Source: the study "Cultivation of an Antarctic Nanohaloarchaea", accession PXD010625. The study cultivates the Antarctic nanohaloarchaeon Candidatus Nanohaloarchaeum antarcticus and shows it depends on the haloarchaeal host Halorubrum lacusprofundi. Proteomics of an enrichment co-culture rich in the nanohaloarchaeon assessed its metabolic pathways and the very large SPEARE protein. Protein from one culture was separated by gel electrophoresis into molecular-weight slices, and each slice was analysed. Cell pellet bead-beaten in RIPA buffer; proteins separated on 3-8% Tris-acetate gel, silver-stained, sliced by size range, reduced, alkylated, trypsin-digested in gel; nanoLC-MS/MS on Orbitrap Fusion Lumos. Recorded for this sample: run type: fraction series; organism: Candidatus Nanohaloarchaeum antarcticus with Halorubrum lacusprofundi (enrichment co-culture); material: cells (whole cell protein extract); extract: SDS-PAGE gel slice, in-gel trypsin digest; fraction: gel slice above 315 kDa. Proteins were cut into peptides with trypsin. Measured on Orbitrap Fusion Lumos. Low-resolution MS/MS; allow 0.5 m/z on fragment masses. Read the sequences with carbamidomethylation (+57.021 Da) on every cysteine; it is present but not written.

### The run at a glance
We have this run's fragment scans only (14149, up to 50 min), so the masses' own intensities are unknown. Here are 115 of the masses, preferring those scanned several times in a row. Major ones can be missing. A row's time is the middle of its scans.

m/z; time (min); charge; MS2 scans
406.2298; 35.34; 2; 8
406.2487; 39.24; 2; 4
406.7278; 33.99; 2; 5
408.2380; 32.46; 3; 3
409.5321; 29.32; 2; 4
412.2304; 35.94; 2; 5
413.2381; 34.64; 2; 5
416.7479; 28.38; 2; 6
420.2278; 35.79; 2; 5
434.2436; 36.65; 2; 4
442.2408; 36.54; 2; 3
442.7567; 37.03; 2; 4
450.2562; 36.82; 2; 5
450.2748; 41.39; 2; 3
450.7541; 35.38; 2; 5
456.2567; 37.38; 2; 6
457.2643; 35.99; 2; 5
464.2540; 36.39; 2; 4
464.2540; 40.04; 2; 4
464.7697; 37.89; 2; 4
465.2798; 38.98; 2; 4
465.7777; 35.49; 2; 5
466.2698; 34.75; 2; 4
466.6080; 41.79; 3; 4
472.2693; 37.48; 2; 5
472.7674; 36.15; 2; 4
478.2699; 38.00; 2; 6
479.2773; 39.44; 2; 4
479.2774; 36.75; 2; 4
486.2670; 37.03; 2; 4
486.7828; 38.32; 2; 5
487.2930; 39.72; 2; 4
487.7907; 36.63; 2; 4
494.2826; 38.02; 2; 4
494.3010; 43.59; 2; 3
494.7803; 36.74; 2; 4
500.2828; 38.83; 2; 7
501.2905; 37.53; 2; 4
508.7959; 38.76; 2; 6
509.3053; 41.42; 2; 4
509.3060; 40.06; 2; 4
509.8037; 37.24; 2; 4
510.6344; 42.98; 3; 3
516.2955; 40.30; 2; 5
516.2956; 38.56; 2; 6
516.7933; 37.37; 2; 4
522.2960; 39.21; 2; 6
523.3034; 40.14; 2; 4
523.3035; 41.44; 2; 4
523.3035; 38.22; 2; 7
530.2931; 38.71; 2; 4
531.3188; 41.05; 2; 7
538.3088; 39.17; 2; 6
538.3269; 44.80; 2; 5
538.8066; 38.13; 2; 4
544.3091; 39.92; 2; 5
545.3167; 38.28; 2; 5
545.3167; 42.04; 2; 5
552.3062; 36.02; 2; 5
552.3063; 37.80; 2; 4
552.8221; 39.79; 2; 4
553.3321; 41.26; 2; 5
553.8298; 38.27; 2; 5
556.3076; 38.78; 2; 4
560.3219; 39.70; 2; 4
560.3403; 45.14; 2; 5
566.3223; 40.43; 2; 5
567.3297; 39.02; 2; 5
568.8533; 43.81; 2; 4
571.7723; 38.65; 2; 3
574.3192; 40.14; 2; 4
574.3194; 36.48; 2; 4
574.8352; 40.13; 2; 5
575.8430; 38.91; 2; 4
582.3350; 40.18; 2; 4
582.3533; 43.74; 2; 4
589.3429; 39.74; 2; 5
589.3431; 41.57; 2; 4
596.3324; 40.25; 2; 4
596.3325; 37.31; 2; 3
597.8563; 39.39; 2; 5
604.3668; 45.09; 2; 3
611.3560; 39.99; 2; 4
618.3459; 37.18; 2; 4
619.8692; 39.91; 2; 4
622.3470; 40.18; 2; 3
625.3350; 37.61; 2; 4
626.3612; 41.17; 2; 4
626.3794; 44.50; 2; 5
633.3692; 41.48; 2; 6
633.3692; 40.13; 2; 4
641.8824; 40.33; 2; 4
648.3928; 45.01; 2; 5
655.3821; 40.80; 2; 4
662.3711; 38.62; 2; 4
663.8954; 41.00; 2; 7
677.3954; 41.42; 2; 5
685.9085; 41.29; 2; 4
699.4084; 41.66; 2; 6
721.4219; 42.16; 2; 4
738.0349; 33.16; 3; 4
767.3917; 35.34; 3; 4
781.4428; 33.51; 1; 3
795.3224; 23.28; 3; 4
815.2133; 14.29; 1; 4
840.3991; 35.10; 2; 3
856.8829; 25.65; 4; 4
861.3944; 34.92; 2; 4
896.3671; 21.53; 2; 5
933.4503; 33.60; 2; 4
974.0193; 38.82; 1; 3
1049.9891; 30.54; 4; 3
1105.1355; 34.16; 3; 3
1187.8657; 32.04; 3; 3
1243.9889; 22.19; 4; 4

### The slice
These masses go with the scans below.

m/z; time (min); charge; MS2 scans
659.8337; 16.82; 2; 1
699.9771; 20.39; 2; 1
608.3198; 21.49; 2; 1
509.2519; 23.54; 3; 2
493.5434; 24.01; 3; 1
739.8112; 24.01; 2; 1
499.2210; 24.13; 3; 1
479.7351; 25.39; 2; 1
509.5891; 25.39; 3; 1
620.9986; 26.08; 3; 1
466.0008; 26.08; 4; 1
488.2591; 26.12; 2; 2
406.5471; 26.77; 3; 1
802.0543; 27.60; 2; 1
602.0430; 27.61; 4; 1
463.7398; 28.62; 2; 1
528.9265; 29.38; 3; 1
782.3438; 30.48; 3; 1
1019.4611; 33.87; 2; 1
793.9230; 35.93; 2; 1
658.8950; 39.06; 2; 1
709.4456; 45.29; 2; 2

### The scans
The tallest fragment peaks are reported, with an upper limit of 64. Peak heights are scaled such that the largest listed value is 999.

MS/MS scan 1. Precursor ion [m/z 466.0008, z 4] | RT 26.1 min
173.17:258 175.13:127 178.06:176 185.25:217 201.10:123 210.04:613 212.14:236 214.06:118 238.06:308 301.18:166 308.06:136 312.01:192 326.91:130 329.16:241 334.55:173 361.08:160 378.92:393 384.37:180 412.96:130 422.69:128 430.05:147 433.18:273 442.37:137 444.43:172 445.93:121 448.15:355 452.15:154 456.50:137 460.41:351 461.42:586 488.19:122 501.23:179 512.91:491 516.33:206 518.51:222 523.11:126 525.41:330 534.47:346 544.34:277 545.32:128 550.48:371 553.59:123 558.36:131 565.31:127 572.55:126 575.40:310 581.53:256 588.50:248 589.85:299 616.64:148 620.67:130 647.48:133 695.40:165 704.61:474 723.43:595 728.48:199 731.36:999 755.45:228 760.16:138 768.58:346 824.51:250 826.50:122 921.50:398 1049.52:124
Proposed peptide: VLLKDEGANPTGTFKDR
Probability correct: 99%
Identified fragments: 175.13 -> y1, 185.25 -> a2, 412.96 -> y7(2+), 461.42 -> y8(2+), 512.91 -> y14(3+), 518.51 -> y9(2+), 550.48 -> y15(3+), 565.31 -> y4, 704.61 -> y13(2+), 723.43 -> y6, 755.45 -> b7, 768.58 -> y14(2+), 824.51 -> y7, 826.50 -> b8, 921.50 -> y8

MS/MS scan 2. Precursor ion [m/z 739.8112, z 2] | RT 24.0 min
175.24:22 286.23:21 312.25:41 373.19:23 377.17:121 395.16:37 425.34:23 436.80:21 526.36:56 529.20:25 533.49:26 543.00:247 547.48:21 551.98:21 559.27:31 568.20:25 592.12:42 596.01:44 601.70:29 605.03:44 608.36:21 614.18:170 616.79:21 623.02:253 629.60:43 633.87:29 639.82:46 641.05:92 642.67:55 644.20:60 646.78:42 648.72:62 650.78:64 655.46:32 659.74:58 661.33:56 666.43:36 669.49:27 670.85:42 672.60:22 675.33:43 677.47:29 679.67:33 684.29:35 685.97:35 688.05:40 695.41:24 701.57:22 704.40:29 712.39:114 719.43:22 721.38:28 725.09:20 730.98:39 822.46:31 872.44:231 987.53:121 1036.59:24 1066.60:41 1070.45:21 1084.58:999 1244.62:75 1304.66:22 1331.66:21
Proposed peptide: FSCPDCGETIHR
Probability correct: 99%
Identified fragments: 175.24 -> y1, 312.25 -> y2, 377.17 -> b3-18, 395.16 -> b3, 425.34 -> y3, 436.80 -> y7(2+), 526.36 -> y4, 543.00 -> y9(2+), 614.18 -> y10-18(2+) or y10-17(2+), 623.02 -> y10(2+), 655.46 -> y5, 666.43 -> y11(2+), 695.41 -> y6-17, 712.39 -> y6, 730.98 -> precursor-18(2+), 872.44 -> y7, 987.53 -> y8, 1066.60 -> y9-18, 1084.58 -> y9, 1244.62 -> y10, 1304.66 -> b11, 1331.66 -> y11

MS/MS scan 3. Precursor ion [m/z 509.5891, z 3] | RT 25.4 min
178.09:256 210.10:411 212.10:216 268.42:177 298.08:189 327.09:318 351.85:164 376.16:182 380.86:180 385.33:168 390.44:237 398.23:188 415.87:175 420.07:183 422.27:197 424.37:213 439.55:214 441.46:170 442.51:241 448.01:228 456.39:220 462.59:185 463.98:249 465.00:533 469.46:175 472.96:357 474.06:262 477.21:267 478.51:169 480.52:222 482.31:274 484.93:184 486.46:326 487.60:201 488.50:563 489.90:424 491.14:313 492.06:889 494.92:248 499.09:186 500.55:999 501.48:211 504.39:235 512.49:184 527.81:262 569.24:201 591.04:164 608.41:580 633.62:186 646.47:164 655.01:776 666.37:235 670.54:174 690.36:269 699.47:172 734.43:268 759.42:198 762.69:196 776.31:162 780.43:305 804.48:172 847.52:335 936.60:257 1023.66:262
Proposed peptide: AM(ox)GDLSGVNYKVEK
Probability correct: 60%
Identified fragments: 512.49 -> y9(2+), 569.24 -> y10(2+), 655.01 -> y12(2+), 666.37 -> y5, 780.43 -> y6, 936.60 -> y8, 1023.66 -> y9

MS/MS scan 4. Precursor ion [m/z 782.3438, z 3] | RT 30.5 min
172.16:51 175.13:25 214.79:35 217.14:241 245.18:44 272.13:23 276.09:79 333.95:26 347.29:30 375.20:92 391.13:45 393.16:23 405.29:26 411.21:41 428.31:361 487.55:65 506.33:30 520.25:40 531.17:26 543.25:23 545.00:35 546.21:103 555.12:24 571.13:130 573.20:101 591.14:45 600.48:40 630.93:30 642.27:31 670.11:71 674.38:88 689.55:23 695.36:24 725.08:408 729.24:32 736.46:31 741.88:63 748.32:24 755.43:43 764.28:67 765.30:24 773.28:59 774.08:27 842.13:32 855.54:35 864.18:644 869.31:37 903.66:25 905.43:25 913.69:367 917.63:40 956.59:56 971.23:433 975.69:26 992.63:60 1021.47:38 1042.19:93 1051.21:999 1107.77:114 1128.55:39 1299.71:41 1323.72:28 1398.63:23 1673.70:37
Proposed peptide: no confident match

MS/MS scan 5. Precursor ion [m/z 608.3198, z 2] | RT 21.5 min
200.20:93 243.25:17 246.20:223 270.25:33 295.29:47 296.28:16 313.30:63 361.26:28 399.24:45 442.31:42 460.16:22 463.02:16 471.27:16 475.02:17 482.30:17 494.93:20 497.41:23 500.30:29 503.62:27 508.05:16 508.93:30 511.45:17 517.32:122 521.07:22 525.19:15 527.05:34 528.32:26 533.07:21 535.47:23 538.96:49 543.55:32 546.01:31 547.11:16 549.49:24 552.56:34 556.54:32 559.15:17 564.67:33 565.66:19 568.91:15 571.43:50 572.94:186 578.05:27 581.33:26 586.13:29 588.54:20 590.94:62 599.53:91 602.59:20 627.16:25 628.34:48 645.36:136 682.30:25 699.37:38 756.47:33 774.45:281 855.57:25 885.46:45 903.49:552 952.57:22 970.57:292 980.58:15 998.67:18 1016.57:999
Proposed peptide: AQLEKEINDR
Probability correct: 90%
Alternatives: AQLEEKINDR, probability 5%
Identified fragments (first sequence): 200.20 -> b2, 295.29 -> b3-18, 313.30 -> b3, 442.31 -> b4, 500.30 -> y4-17, 508.93 -> y8(2+), 517.32 -> y4, 572.94 -> y9(2+), 599.53 -> precursor-18(2+), 628.34 -> y5-18, 682.30 -> b6-17, 699.37 -> b6, 756.47 -> y6-18, 774.45 -> y6, 885.46 -> y7-18, 903.49 -> y7, 1016.57 -> y8

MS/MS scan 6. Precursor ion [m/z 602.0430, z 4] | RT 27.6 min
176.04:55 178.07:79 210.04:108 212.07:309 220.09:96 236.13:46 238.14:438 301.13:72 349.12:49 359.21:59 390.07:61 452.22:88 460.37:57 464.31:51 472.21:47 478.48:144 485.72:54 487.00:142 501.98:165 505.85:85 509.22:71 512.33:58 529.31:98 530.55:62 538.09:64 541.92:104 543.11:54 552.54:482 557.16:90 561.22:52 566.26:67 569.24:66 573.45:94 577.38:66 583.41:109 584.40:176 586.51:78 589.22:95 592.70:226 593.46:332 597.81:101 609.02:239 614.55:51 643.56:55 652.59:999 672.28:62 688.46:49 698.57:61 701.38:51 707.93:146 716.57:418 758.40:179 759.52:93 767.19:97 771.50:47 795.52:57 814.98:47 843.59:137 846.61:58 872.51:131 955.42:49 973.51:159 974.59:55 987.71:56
Proposed peptide: YHDLGDGNTQSLTVVEADGRTR selected as M+1
Probability correct: 99%
Identified fragments: 301.13 -> b2, 452.22 -> y8(2+), 501.98 -> y9(2+), 529.31 -> b4, 552.54 -> y10(2+), 609.02 -> y11(2+), 652.59 -> y12(2+), 701.38 -> b6, 716.57 -> y13(2+), 758.40 -> b7, 759.52 -> b7+i, 767.19 -> y14(2+), 843.59 -> y16-18(2+), 872.51 -> b8, 955.42 -> b9-18, 973.51 -> b9, 974.59 -> b9+i

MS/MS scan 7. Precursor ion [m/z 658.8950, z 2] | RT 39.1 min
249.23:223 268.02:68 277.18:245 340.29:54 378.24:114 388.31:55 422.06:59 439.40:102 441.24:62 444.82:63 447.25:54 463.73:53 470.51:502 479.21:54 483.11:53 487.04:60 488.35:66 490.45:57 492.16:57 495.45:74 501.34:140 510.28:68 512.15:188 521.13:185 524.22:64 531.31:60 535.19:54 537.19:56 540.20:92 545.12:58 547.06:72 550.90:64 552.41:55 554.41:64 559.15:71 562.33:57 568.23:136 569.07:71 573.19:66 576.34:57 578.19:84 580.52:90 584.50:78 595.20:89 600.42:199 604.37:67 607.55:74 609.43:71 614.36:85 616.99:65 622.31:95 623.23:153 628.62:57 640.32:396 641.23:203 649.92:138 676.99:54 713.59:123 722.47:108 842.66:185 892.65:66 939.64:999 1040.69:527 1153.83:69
Proposed peptide: YLTPELVLGIAK
Probability correct: 99%
Identified fragments: 249.23 -> a2, 277.18 -> b2, 378.24 -> b3, 388.31 -> y4, 447.25 -> a4, 470.51 -> y9(2+), 501.34 -> y5, 521.13 -> y10(2+), 576.34 -> a5, 600.42 -> y6, 604.37 -> b5, 649.92 -> precursor-18(2+), 713.59 -> y7, 842.66 -> y8, 939.64 -> y9, 1040.69 -> y10, 1153.83 -> y11

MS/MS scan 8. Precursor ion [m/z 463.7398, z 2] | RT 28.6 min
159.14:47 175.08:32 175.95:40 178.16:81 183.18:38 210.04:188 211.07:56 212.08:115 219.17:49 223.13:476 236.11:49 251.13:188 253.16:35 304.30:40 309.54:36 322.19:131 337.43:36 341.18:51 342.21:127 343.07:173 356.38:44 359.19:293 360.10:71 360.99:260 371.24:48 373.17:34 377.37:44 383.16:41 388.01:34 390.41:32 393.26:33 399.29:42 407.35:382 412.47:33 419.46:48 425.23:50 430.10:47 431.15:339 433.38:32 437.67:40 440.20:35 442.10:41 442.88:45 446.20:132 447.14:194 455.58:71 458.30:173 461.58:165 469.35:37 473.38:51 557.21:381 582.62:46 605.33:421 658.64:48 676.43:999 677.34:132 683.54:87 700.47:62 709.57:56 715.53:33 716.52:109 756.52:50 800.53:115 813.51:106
Proposed peptide: SYAFVPSR
Probability correct: 85%
Identified fragments: 175.08 -> y1, 223.13 -> a2, 251.13 -> b2, 322.19 -> b3, 341.18 -> y3-18, 342.21 -> y3-17, 359.19 -> y3, 360.10 -> y3+i, 440.20 -> y4-18, 458.30 -> y4, 469.35 -> b4, 605.33 -> y5, 676.43 -> y6, 677.34 -> y6+i

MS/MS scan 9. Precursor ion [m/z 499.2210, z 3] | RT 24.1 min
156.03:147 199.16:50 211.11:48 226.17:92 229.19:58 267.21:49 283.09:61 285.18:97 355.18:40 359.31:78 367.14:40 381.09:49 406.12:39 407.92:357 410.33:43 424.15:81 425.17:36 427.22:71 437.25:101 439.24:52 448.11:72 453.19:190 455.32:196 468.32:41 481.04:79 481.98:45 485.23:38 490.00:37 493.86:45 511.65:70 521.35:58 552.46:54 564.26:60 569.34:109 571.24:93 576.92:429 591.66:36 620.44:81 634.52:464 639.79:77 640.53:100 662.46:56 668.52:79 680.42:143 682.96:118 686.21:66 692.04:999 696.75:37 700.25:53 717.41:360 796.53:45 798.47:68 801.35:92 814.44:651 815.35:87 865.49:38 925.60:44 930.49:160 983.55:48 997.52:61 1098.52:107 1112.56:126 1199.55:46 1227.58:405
Proposed peptide: IDDMRAPDEPAEH
Probability correct: 99%
Identified fragments: 156.03 -> y1, 211.11 -> b2-18, 229.19 -> b2, 285.18 -> y2, 424.15 -> y8-18(2+), 453.19 -> y4, 564.26 -> y5-18, 571.24 -> b10(2+), 576.92 -> y10(2+), 634.52 -> y11(2+), 682.96 -> y12-18(2+), 692.04 -> y12(2+), 865.49 -> y8

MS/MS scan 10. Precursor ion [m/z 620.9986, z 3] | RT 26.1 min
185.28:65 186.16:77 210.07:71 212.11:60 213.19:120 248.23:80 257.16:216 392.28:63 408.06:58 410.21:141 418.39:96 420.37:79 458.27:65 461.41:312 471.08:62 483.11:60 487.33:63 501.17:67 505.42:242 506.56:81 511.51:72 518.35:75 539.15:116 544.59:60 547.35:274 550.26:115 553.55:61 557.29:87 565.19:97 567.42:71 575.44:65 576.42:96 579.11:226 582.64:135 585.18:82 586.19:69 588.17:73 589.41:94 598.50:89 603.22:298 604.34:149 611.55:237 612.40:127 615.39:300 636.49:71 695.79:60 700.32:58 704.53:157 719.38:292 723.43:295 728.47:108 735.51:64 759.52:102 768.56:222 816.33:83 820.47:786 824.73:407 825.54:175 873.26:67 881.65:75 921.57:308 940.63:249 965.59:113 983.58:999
Same neutral mass as scan 1, at another charge and at about the same time. Recurring here: that scan's y6, y8, y8(2+), y9(2+), y13(2+) and y14(2+).
Proposed peptide: VLLKDEGANPTGTFKDR
Probability correct: 99%
Identified fragments: 185.28 -> a2, 213.19 -> b2, 418.39 -> y3, 461.41 -> y8(2+), 518.35 -> y9(2+), 547.35 -> y4-18, 582.64 -> y11(2+), 589.41 -> b12-18(2+), 598.50 -> b12(2+), 615.39 -> precursor-18(3+), 704.53 -> y13(2+), 723.43 -> y6, 759.52 -> y14-18(2+), 768.56 -> y14(2+), 824.73 -> y15(2+) or y7, 881.65 -> y16(2+), 921.57 -> y8, 940.63 -> b9

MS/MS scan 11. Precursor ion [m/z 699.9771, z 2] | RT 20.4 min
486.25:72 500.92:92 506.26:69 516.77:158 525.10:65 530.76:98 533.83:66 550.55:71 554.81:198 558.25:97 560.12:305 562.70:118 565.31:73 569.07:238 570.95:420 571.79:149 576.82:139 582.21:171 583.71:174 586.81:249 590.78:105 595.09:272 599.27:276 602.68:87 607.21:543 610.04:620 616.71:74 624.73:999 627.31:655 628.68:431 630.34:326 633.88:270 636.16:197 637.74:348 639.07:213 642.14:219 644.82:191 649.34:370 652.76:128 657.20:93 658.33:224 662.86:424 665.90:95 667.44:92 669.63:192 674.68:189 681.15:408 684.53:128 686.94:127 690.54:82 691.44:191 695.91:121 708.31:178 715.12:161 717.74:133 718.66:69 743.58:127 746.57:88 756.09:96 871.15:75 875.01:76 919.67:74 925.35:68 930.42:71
Proposed peptide: unknown

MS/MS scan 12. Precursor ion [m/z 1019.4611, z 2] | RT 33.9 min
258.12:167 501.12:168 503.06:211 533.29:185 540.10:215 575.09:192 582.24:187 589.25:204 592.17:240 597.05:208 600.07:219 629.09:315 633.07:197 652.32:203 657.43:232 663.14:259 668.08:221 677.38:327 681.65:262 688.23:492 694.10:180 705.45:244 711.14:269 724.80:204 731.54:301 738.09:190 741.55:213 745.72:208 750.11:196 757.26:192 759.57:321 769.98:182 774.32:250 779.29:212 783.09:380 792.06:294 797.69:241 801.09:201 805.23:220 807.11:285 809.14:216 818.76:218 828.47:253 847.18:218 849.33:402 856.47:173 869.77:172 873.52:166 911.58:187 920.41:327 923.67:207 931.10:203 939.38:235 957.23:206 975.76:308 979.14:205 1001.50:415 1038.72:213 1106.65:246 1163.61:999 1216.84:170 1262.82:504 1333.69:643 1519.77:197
Proposed peptide: AADFNWAVGGEAGDGIDSTGK
Probability correct: 99%
Identified fragments: 258.12 -> b3, 582.24 -> y13(2+), 677.38 -> y7, 688.23 -> b6-17, 705.45 -> b6, 849.33 -> y9, 920.41 -> y10, 1106.65 -> y12, 1163.61 -> y13, 1262.82 -> y14, 1333.69 -> y15, 1519.77 -> y16

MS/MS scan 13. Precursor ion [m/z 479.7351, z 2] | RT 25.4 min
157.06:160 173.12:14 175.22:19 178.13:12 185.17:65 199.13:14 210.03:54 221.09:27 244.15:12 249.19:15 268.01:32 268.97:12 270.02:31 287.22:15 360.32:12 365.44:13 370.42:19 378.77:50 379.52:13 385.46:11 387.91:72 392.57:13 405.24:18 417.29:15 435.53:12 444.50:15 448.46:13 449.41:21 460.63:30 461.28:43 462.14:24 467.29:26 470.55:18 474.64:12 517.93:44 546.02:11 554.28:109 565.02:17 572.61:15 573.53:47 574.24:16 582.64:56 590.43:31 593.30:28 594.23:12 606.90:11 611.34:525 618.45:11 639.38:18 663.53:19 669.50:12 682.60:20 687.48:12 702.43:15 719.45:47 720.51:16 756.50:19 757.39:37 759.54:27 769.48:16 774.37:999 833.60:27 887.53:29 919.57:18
Proposed peptide: ALYGSYER
Probability correct: 99%
Identified fragments: 157.06 -> y1-18 or a2, 185.17 -> b2, 387.91 -> y6(2+), 467.29 -> y3, 554.28 -> y4, 593.30 -> y5-18, 594.23 -> y5-18+i, 611.34 -> y5, 757.39 -> y6-17, 774.37 -> y6, 887.53 -> y7

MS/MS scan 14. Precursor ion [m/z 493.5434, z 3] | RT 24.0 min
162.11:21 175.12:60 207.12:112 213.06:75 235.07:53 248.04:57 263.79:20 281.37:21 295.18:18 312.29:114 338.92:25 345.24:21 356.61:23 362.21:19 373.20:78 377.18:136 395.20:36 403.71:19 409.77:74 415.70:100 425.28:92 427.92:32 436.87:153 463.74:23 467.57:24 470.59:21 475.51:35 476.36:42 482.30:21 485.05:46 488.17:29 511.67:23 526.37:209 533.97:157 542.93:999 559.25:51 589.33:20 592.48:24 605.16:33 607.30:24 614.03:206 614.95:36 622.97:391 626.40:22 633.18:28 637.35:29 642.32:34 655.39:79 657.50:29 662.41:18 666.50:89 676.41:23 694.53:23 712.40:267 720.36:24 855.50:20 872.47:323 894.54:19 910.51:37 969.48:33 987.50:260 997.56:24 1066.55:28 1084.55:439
The same neutral mass as scan 2, in a different charge state and at about the same time. The peaks in common include scan 2's y6, y7, y7(2+), y8, y9, y9(2+), y10(2+) and y11(2+).
Proposed peptide: FSCPDCGETIHR
Probability correct: 99%
Identified fragments: 175.12 -> y1, 207.12 -> a2, 235.07 -> b2, 263.79 -> y4(2+), 312.29 -> y2, 377.18 -> b3-18, 395.20 -> b3, 415.70 -> y10(3+), 425.28 -> y3, 436.87 -> y7(2+), 526.37 -> y4, 533.97 -> y9-18(2+), 542.93 -> y9(2+), 607.30 -> b5, 614.03 -> y10-18(2+), 622.97 -> y10(2+), 637.35 -> y5-18, 655.39 -> y5, 666.50 -> y11(2+), 712.40 -> y6, 872.47 -> y7, 969.48 -> y8-18, 987.50 -> y8, 1066.55 -> y9-18, 1084.55 -> y9

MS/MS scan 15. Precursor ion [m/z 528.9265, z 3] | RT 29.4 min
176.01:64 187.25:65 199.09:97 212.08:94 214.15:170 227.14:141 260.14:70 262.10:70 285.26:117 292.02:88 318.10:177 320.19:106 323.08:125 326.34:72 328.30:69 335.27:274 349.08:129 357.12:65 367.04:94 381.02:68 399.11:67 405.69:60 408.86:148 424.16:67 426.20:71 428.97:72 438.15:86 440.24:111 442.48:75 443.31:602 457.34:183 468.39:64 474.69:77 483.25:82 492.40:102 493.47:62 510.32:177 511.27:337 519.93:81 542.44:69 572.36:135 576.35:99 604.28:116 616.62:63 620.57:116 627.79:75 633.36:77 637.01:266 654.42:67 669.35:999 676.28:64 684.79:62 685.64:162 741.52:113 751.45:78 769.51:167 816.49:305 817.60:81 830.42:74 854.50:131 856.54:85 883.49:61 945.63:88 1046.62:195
Proposed peptide: AAAVPETEFPEPGNR
Probability correct: 99%
Identified fragments: 214.15 -> b3, 285.26 -> a4, 328.30 -> y3-18, 335.27 -> y6(2+), 408.86 -> y7(2+), 426.20 -> y4-17, 443.31 -> y4, 511.27 -> a6, 572.36 -> y5, 620.57 -> b12(2+), 637.01 -> y11(2+), 669.35 -> y6, 751.45 -> b8-18, 769.51 -> b8, 816.49 -> y7, 817.60 -> y7+i, 945.63 -> y8, 1046.62 -> y9

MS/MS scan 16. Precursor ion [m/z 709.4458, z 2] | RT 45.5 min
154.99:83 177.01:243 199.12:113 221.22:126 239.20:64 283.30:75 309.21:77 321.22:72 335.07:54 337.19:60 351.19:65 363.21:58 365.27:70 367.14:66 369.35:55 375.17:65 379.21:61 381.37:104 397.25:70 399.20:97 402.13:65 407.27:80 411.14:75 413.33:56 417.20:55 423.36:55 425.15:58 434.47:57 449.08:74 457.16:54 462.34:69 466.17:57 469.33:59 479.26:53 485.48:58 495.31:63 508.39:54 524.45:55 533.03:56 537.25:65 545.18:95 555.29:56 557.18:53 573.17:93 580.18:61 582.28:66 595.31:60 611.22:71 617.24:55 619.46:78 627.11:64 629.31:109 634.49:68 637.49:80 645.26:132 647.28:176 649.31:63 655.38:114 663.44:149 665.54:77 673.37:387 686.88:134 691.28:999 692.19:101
Proposed peptide: unknown

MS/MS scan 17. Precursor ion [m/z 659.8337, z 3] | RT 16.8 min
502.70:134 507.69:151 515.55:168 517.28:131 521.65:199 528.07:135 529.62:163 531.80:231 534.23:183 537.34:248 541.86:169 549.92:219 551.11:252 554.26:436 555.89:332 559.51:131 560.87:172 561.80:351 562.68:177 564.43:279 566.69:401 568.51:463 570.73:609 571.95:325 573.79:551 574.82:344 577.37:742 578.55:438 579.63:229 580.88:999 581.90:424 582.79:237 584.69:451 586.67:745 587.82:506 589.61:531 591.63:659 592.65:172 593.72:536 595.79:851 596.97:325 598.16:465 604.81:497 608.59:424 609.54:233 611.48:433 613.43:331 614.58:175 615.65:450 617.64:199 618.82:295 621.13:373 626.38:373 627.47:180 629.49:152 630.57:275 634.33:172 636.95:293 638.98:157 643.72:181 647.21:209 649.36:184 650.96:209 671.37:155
Proposed peptide: unidentified

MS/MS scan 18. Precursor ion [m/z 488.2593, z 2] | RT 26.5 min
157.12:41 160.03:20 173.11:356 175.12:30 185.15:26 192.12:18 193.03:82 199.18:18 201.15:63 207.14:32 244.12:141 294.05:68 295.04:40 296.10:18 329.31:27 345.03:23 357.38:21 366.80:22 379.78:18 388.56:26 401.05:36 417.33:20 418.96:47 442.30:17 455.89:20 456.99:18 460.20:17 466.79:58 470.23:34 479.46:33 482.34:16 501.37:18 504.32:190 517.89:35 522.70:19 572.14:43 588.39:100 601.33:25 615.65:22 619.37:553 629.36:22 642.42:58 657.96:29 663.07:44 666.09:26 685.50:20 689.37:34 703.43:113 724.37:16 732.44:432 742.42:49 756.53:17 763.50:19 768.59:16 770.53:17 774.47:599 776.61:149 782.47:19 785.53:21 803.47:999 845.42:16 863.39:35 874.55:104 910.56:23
Proposed peptide: TAAIDSLER
Probability correct: 99%
Identified fragments: 157.12 -> y1-18, 173.11 -> b2, 175.12 -> y1, 244.12 -> b3, 357.38 -> b4, 366.80 -> y6(2+), 417.33 -> y3, 479.46 -> precursor-18(2+), 504.32 -> y4, 601.33 -> y5-18, 619.37 -> y5, 732.44 -> y6, 785.53 -> y7-18, 803.47 -> y7, 874.55 -> y8

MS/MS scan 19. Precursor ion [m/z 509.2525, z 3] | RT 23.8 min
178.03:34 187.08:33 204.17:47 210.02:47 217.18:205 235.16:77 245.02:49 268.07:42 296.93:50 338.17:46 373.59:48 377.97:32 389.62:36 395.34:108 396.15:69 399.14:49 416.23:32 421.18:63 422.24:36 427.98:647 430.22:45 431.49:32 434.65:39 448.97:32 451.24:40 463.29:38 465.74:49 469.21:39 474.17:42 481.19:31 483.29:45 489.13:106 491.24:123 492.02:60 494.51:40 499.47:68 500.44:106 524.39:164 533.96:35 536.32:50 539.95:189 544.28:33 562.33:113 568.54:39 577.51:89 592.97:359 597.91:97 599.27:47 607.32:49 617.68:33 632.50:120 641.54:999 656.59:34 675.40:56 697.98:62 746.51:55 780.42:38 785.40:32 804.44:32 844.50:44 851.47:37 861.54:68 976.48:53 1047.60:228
Proposed peptide: MLPHADDAISRDGK
Probability correct: 99%
Identified fragments: 204.17 -> y2, 217.18 -> a2, 427.98 -> y12(3+), 489.13 -> y9(2+), 524.39 -> y10(2+), 562.33 -> y5, 592.97 -> y11(2+), 632.50 -> y12-18(2+), 641.54 -> y12(2+), 675.40 -> y6, 697.98 -> y13(2+), 746.51 -> y7, 780.42 -> b7, 844.50 -> y8-17, 851.47 -> b8, 861.54 -> y8, 976.48 -> y9, 1047.60 -> y10

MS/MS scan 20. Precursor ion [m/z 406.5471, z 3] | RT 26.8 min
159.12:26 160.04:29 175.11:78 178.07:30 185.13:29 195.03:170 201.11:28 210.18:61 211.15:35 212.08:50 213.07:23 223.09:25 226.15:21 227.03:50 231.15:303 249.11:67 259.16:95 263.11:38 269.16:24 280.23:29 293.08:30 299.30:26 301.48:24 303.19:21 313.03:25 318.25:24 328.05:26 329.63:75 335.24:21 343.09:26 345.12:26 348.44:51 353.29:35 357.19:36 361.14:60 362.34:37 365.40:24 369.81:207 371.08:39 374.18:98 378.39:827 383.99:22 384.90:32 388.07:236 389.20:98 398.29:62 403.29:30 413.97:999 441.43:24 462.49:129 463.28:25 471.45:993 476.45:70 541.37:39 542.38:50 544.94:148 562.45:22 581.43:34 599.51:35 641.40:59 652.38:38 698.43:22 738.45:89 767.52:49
Proposed peptide: EFDAPVRVER
Probability correct: 99%
Identified fragments: 175.11 -> y1, 249.11 -> a2, 259.16 -> b2-18, 374.18 -> b3-18, 378.39 -> y6(2+), 403.29 -> y3, 413.97 -> y7(2+), 462.49 -> y8-18(2+), 471.45 -> y8(2+), 544.94 -> y9(2+), 738.45 -> y6-17

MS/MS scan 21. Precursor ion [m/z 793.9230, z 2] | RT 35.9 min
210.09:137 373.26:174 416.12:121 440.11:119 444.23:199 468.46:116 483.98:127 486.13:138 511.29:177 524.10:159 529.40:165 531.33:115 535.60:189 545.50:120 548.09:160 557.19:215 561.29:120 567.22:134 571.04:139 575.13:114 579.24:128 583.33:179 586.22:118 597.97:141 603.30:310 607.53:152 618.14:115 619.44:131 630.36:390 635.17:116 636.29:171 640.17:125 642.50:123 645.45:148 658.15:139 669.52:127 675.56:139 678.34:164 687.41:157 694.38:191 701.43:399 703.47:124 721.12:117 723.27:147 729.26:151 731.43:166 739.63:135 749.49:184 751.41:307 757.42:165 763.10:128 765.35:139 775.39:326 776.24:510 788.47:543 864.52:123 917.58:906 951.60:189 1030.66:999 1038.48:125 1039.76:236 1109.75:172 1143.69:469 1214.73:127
Proposed peptide: GVTDALLESAGAEVVR
Probability correct: 99%
Identified fragments: 373.26 -> y3 or b4, 444.23 -> b5, 529.40 -> a6, 557.19 -> b6, 630.36 -> y6, 642.50 -> a7, 701.43 -> y7, 788.47 -> y8, 917.58 -> y9, 1030.66 -> y10, 1143.69 -> y11, 1214.73 -> y12

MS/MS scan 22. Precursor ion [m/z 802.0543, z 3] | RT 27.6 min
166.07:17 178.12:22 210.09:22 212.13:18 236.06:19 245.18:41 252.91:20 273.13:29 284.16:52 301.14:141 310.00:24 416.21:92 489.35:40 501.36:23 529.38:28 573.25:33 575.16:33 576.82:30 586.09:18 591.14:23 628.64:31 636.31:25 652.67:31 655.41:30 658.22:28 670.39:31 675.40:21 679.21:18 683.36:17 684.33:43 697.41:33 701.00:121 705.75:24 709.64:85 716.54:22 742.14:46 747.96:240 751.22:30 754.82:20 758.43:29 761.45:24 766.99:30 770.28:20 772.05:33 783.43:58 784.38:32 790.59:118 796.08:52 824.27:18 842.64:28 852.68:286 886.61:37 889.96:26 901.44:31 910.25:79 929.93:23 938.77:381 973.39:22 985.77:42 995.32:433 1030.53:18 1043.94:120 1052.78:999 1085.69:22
Proposed peptide: YHDLGDGNTQSLTVVEADGRTR
Probability correct: 99%
Identified fragments: 273.13 -> a2, 301.14 -> b2, 416.21 -> b3, 489.35 -> y4, 529.38 -> b4, 652.67 -> y12(2+), 675.40 -> y6, 716.54 -> y13(2+), 747.96 -> y21(3+), 758.43 -> b7, 766.99 -> y14(2+), 852.68 -> y16(2+), 910.25 -> y17(2+), 938.77 -> y18(2+), 973.39 -> b9, 995.32 -> y19(2+), 1043.94 -> y20-18(2+) or y20-17(2+), 1052.78 -> y20(2+), 1085.69 -> y10-18

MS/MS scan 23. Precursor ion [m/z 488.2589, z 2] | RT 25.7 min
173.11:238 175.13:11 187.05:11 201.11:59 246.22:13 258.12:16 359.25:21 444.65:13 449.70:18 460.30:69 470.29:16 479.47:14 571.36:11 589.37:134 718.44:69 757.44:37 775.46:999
Proposed peptide: SLGEETLAR
Probability correct: 99%
Identified fragments: 173.11 -> a2, 175.13 -> y1, 201.11 -> b2, 246.22 -> y2, 258.12 -> b3, 359.25 -> y3, 460.30 -> y4, 571.36 -> y5-18, 589.37 -> y5, 718.44 -> y6, 757.44 -> y7-18, 775.46 -> y7

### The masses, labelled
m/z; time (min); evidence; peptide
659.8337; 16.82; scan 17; no label
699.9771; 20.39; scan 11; no label
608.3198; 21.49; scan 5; AQLEKEINDR
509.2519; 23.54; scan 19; MLPHADDAISRDGK
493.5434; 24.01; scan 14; FSCPDCGETIHR
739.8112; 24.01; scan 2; FSCPDCGETIHR
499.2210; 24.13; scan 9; IDDMRAPDEPAEH
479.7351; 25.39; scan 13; ALYGSYER
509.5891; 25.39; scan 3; AM(ox)GDLSGVNYKVEK (uncertain)
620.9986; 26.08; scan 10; VLLKDEGANPTGTFKDR
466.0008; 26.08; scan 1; VLLKDEGANPTGTFKDR
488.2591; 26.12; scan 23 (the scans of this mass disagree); SLGEETLAR
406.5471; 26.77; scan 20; EFDAPVRVER
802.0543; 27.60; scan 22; YHDLGDGNTQSLTVVEADGRTR
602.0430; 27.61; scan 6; YHDLGDGNTQSLTVVEADGRTR selected as M+1
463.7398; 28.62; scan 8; SYAFVPSR
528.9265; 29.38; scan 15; AAAVPETEFPEPGNR
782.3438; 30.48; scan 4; no label
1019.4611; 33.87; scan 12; AADFNWAVGGEAGDGIDSTGK
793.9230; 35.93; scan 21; GVTDALLESAGAEVVR
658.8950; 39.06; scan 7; YLTPELVLGIAK
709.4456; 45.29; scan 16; no label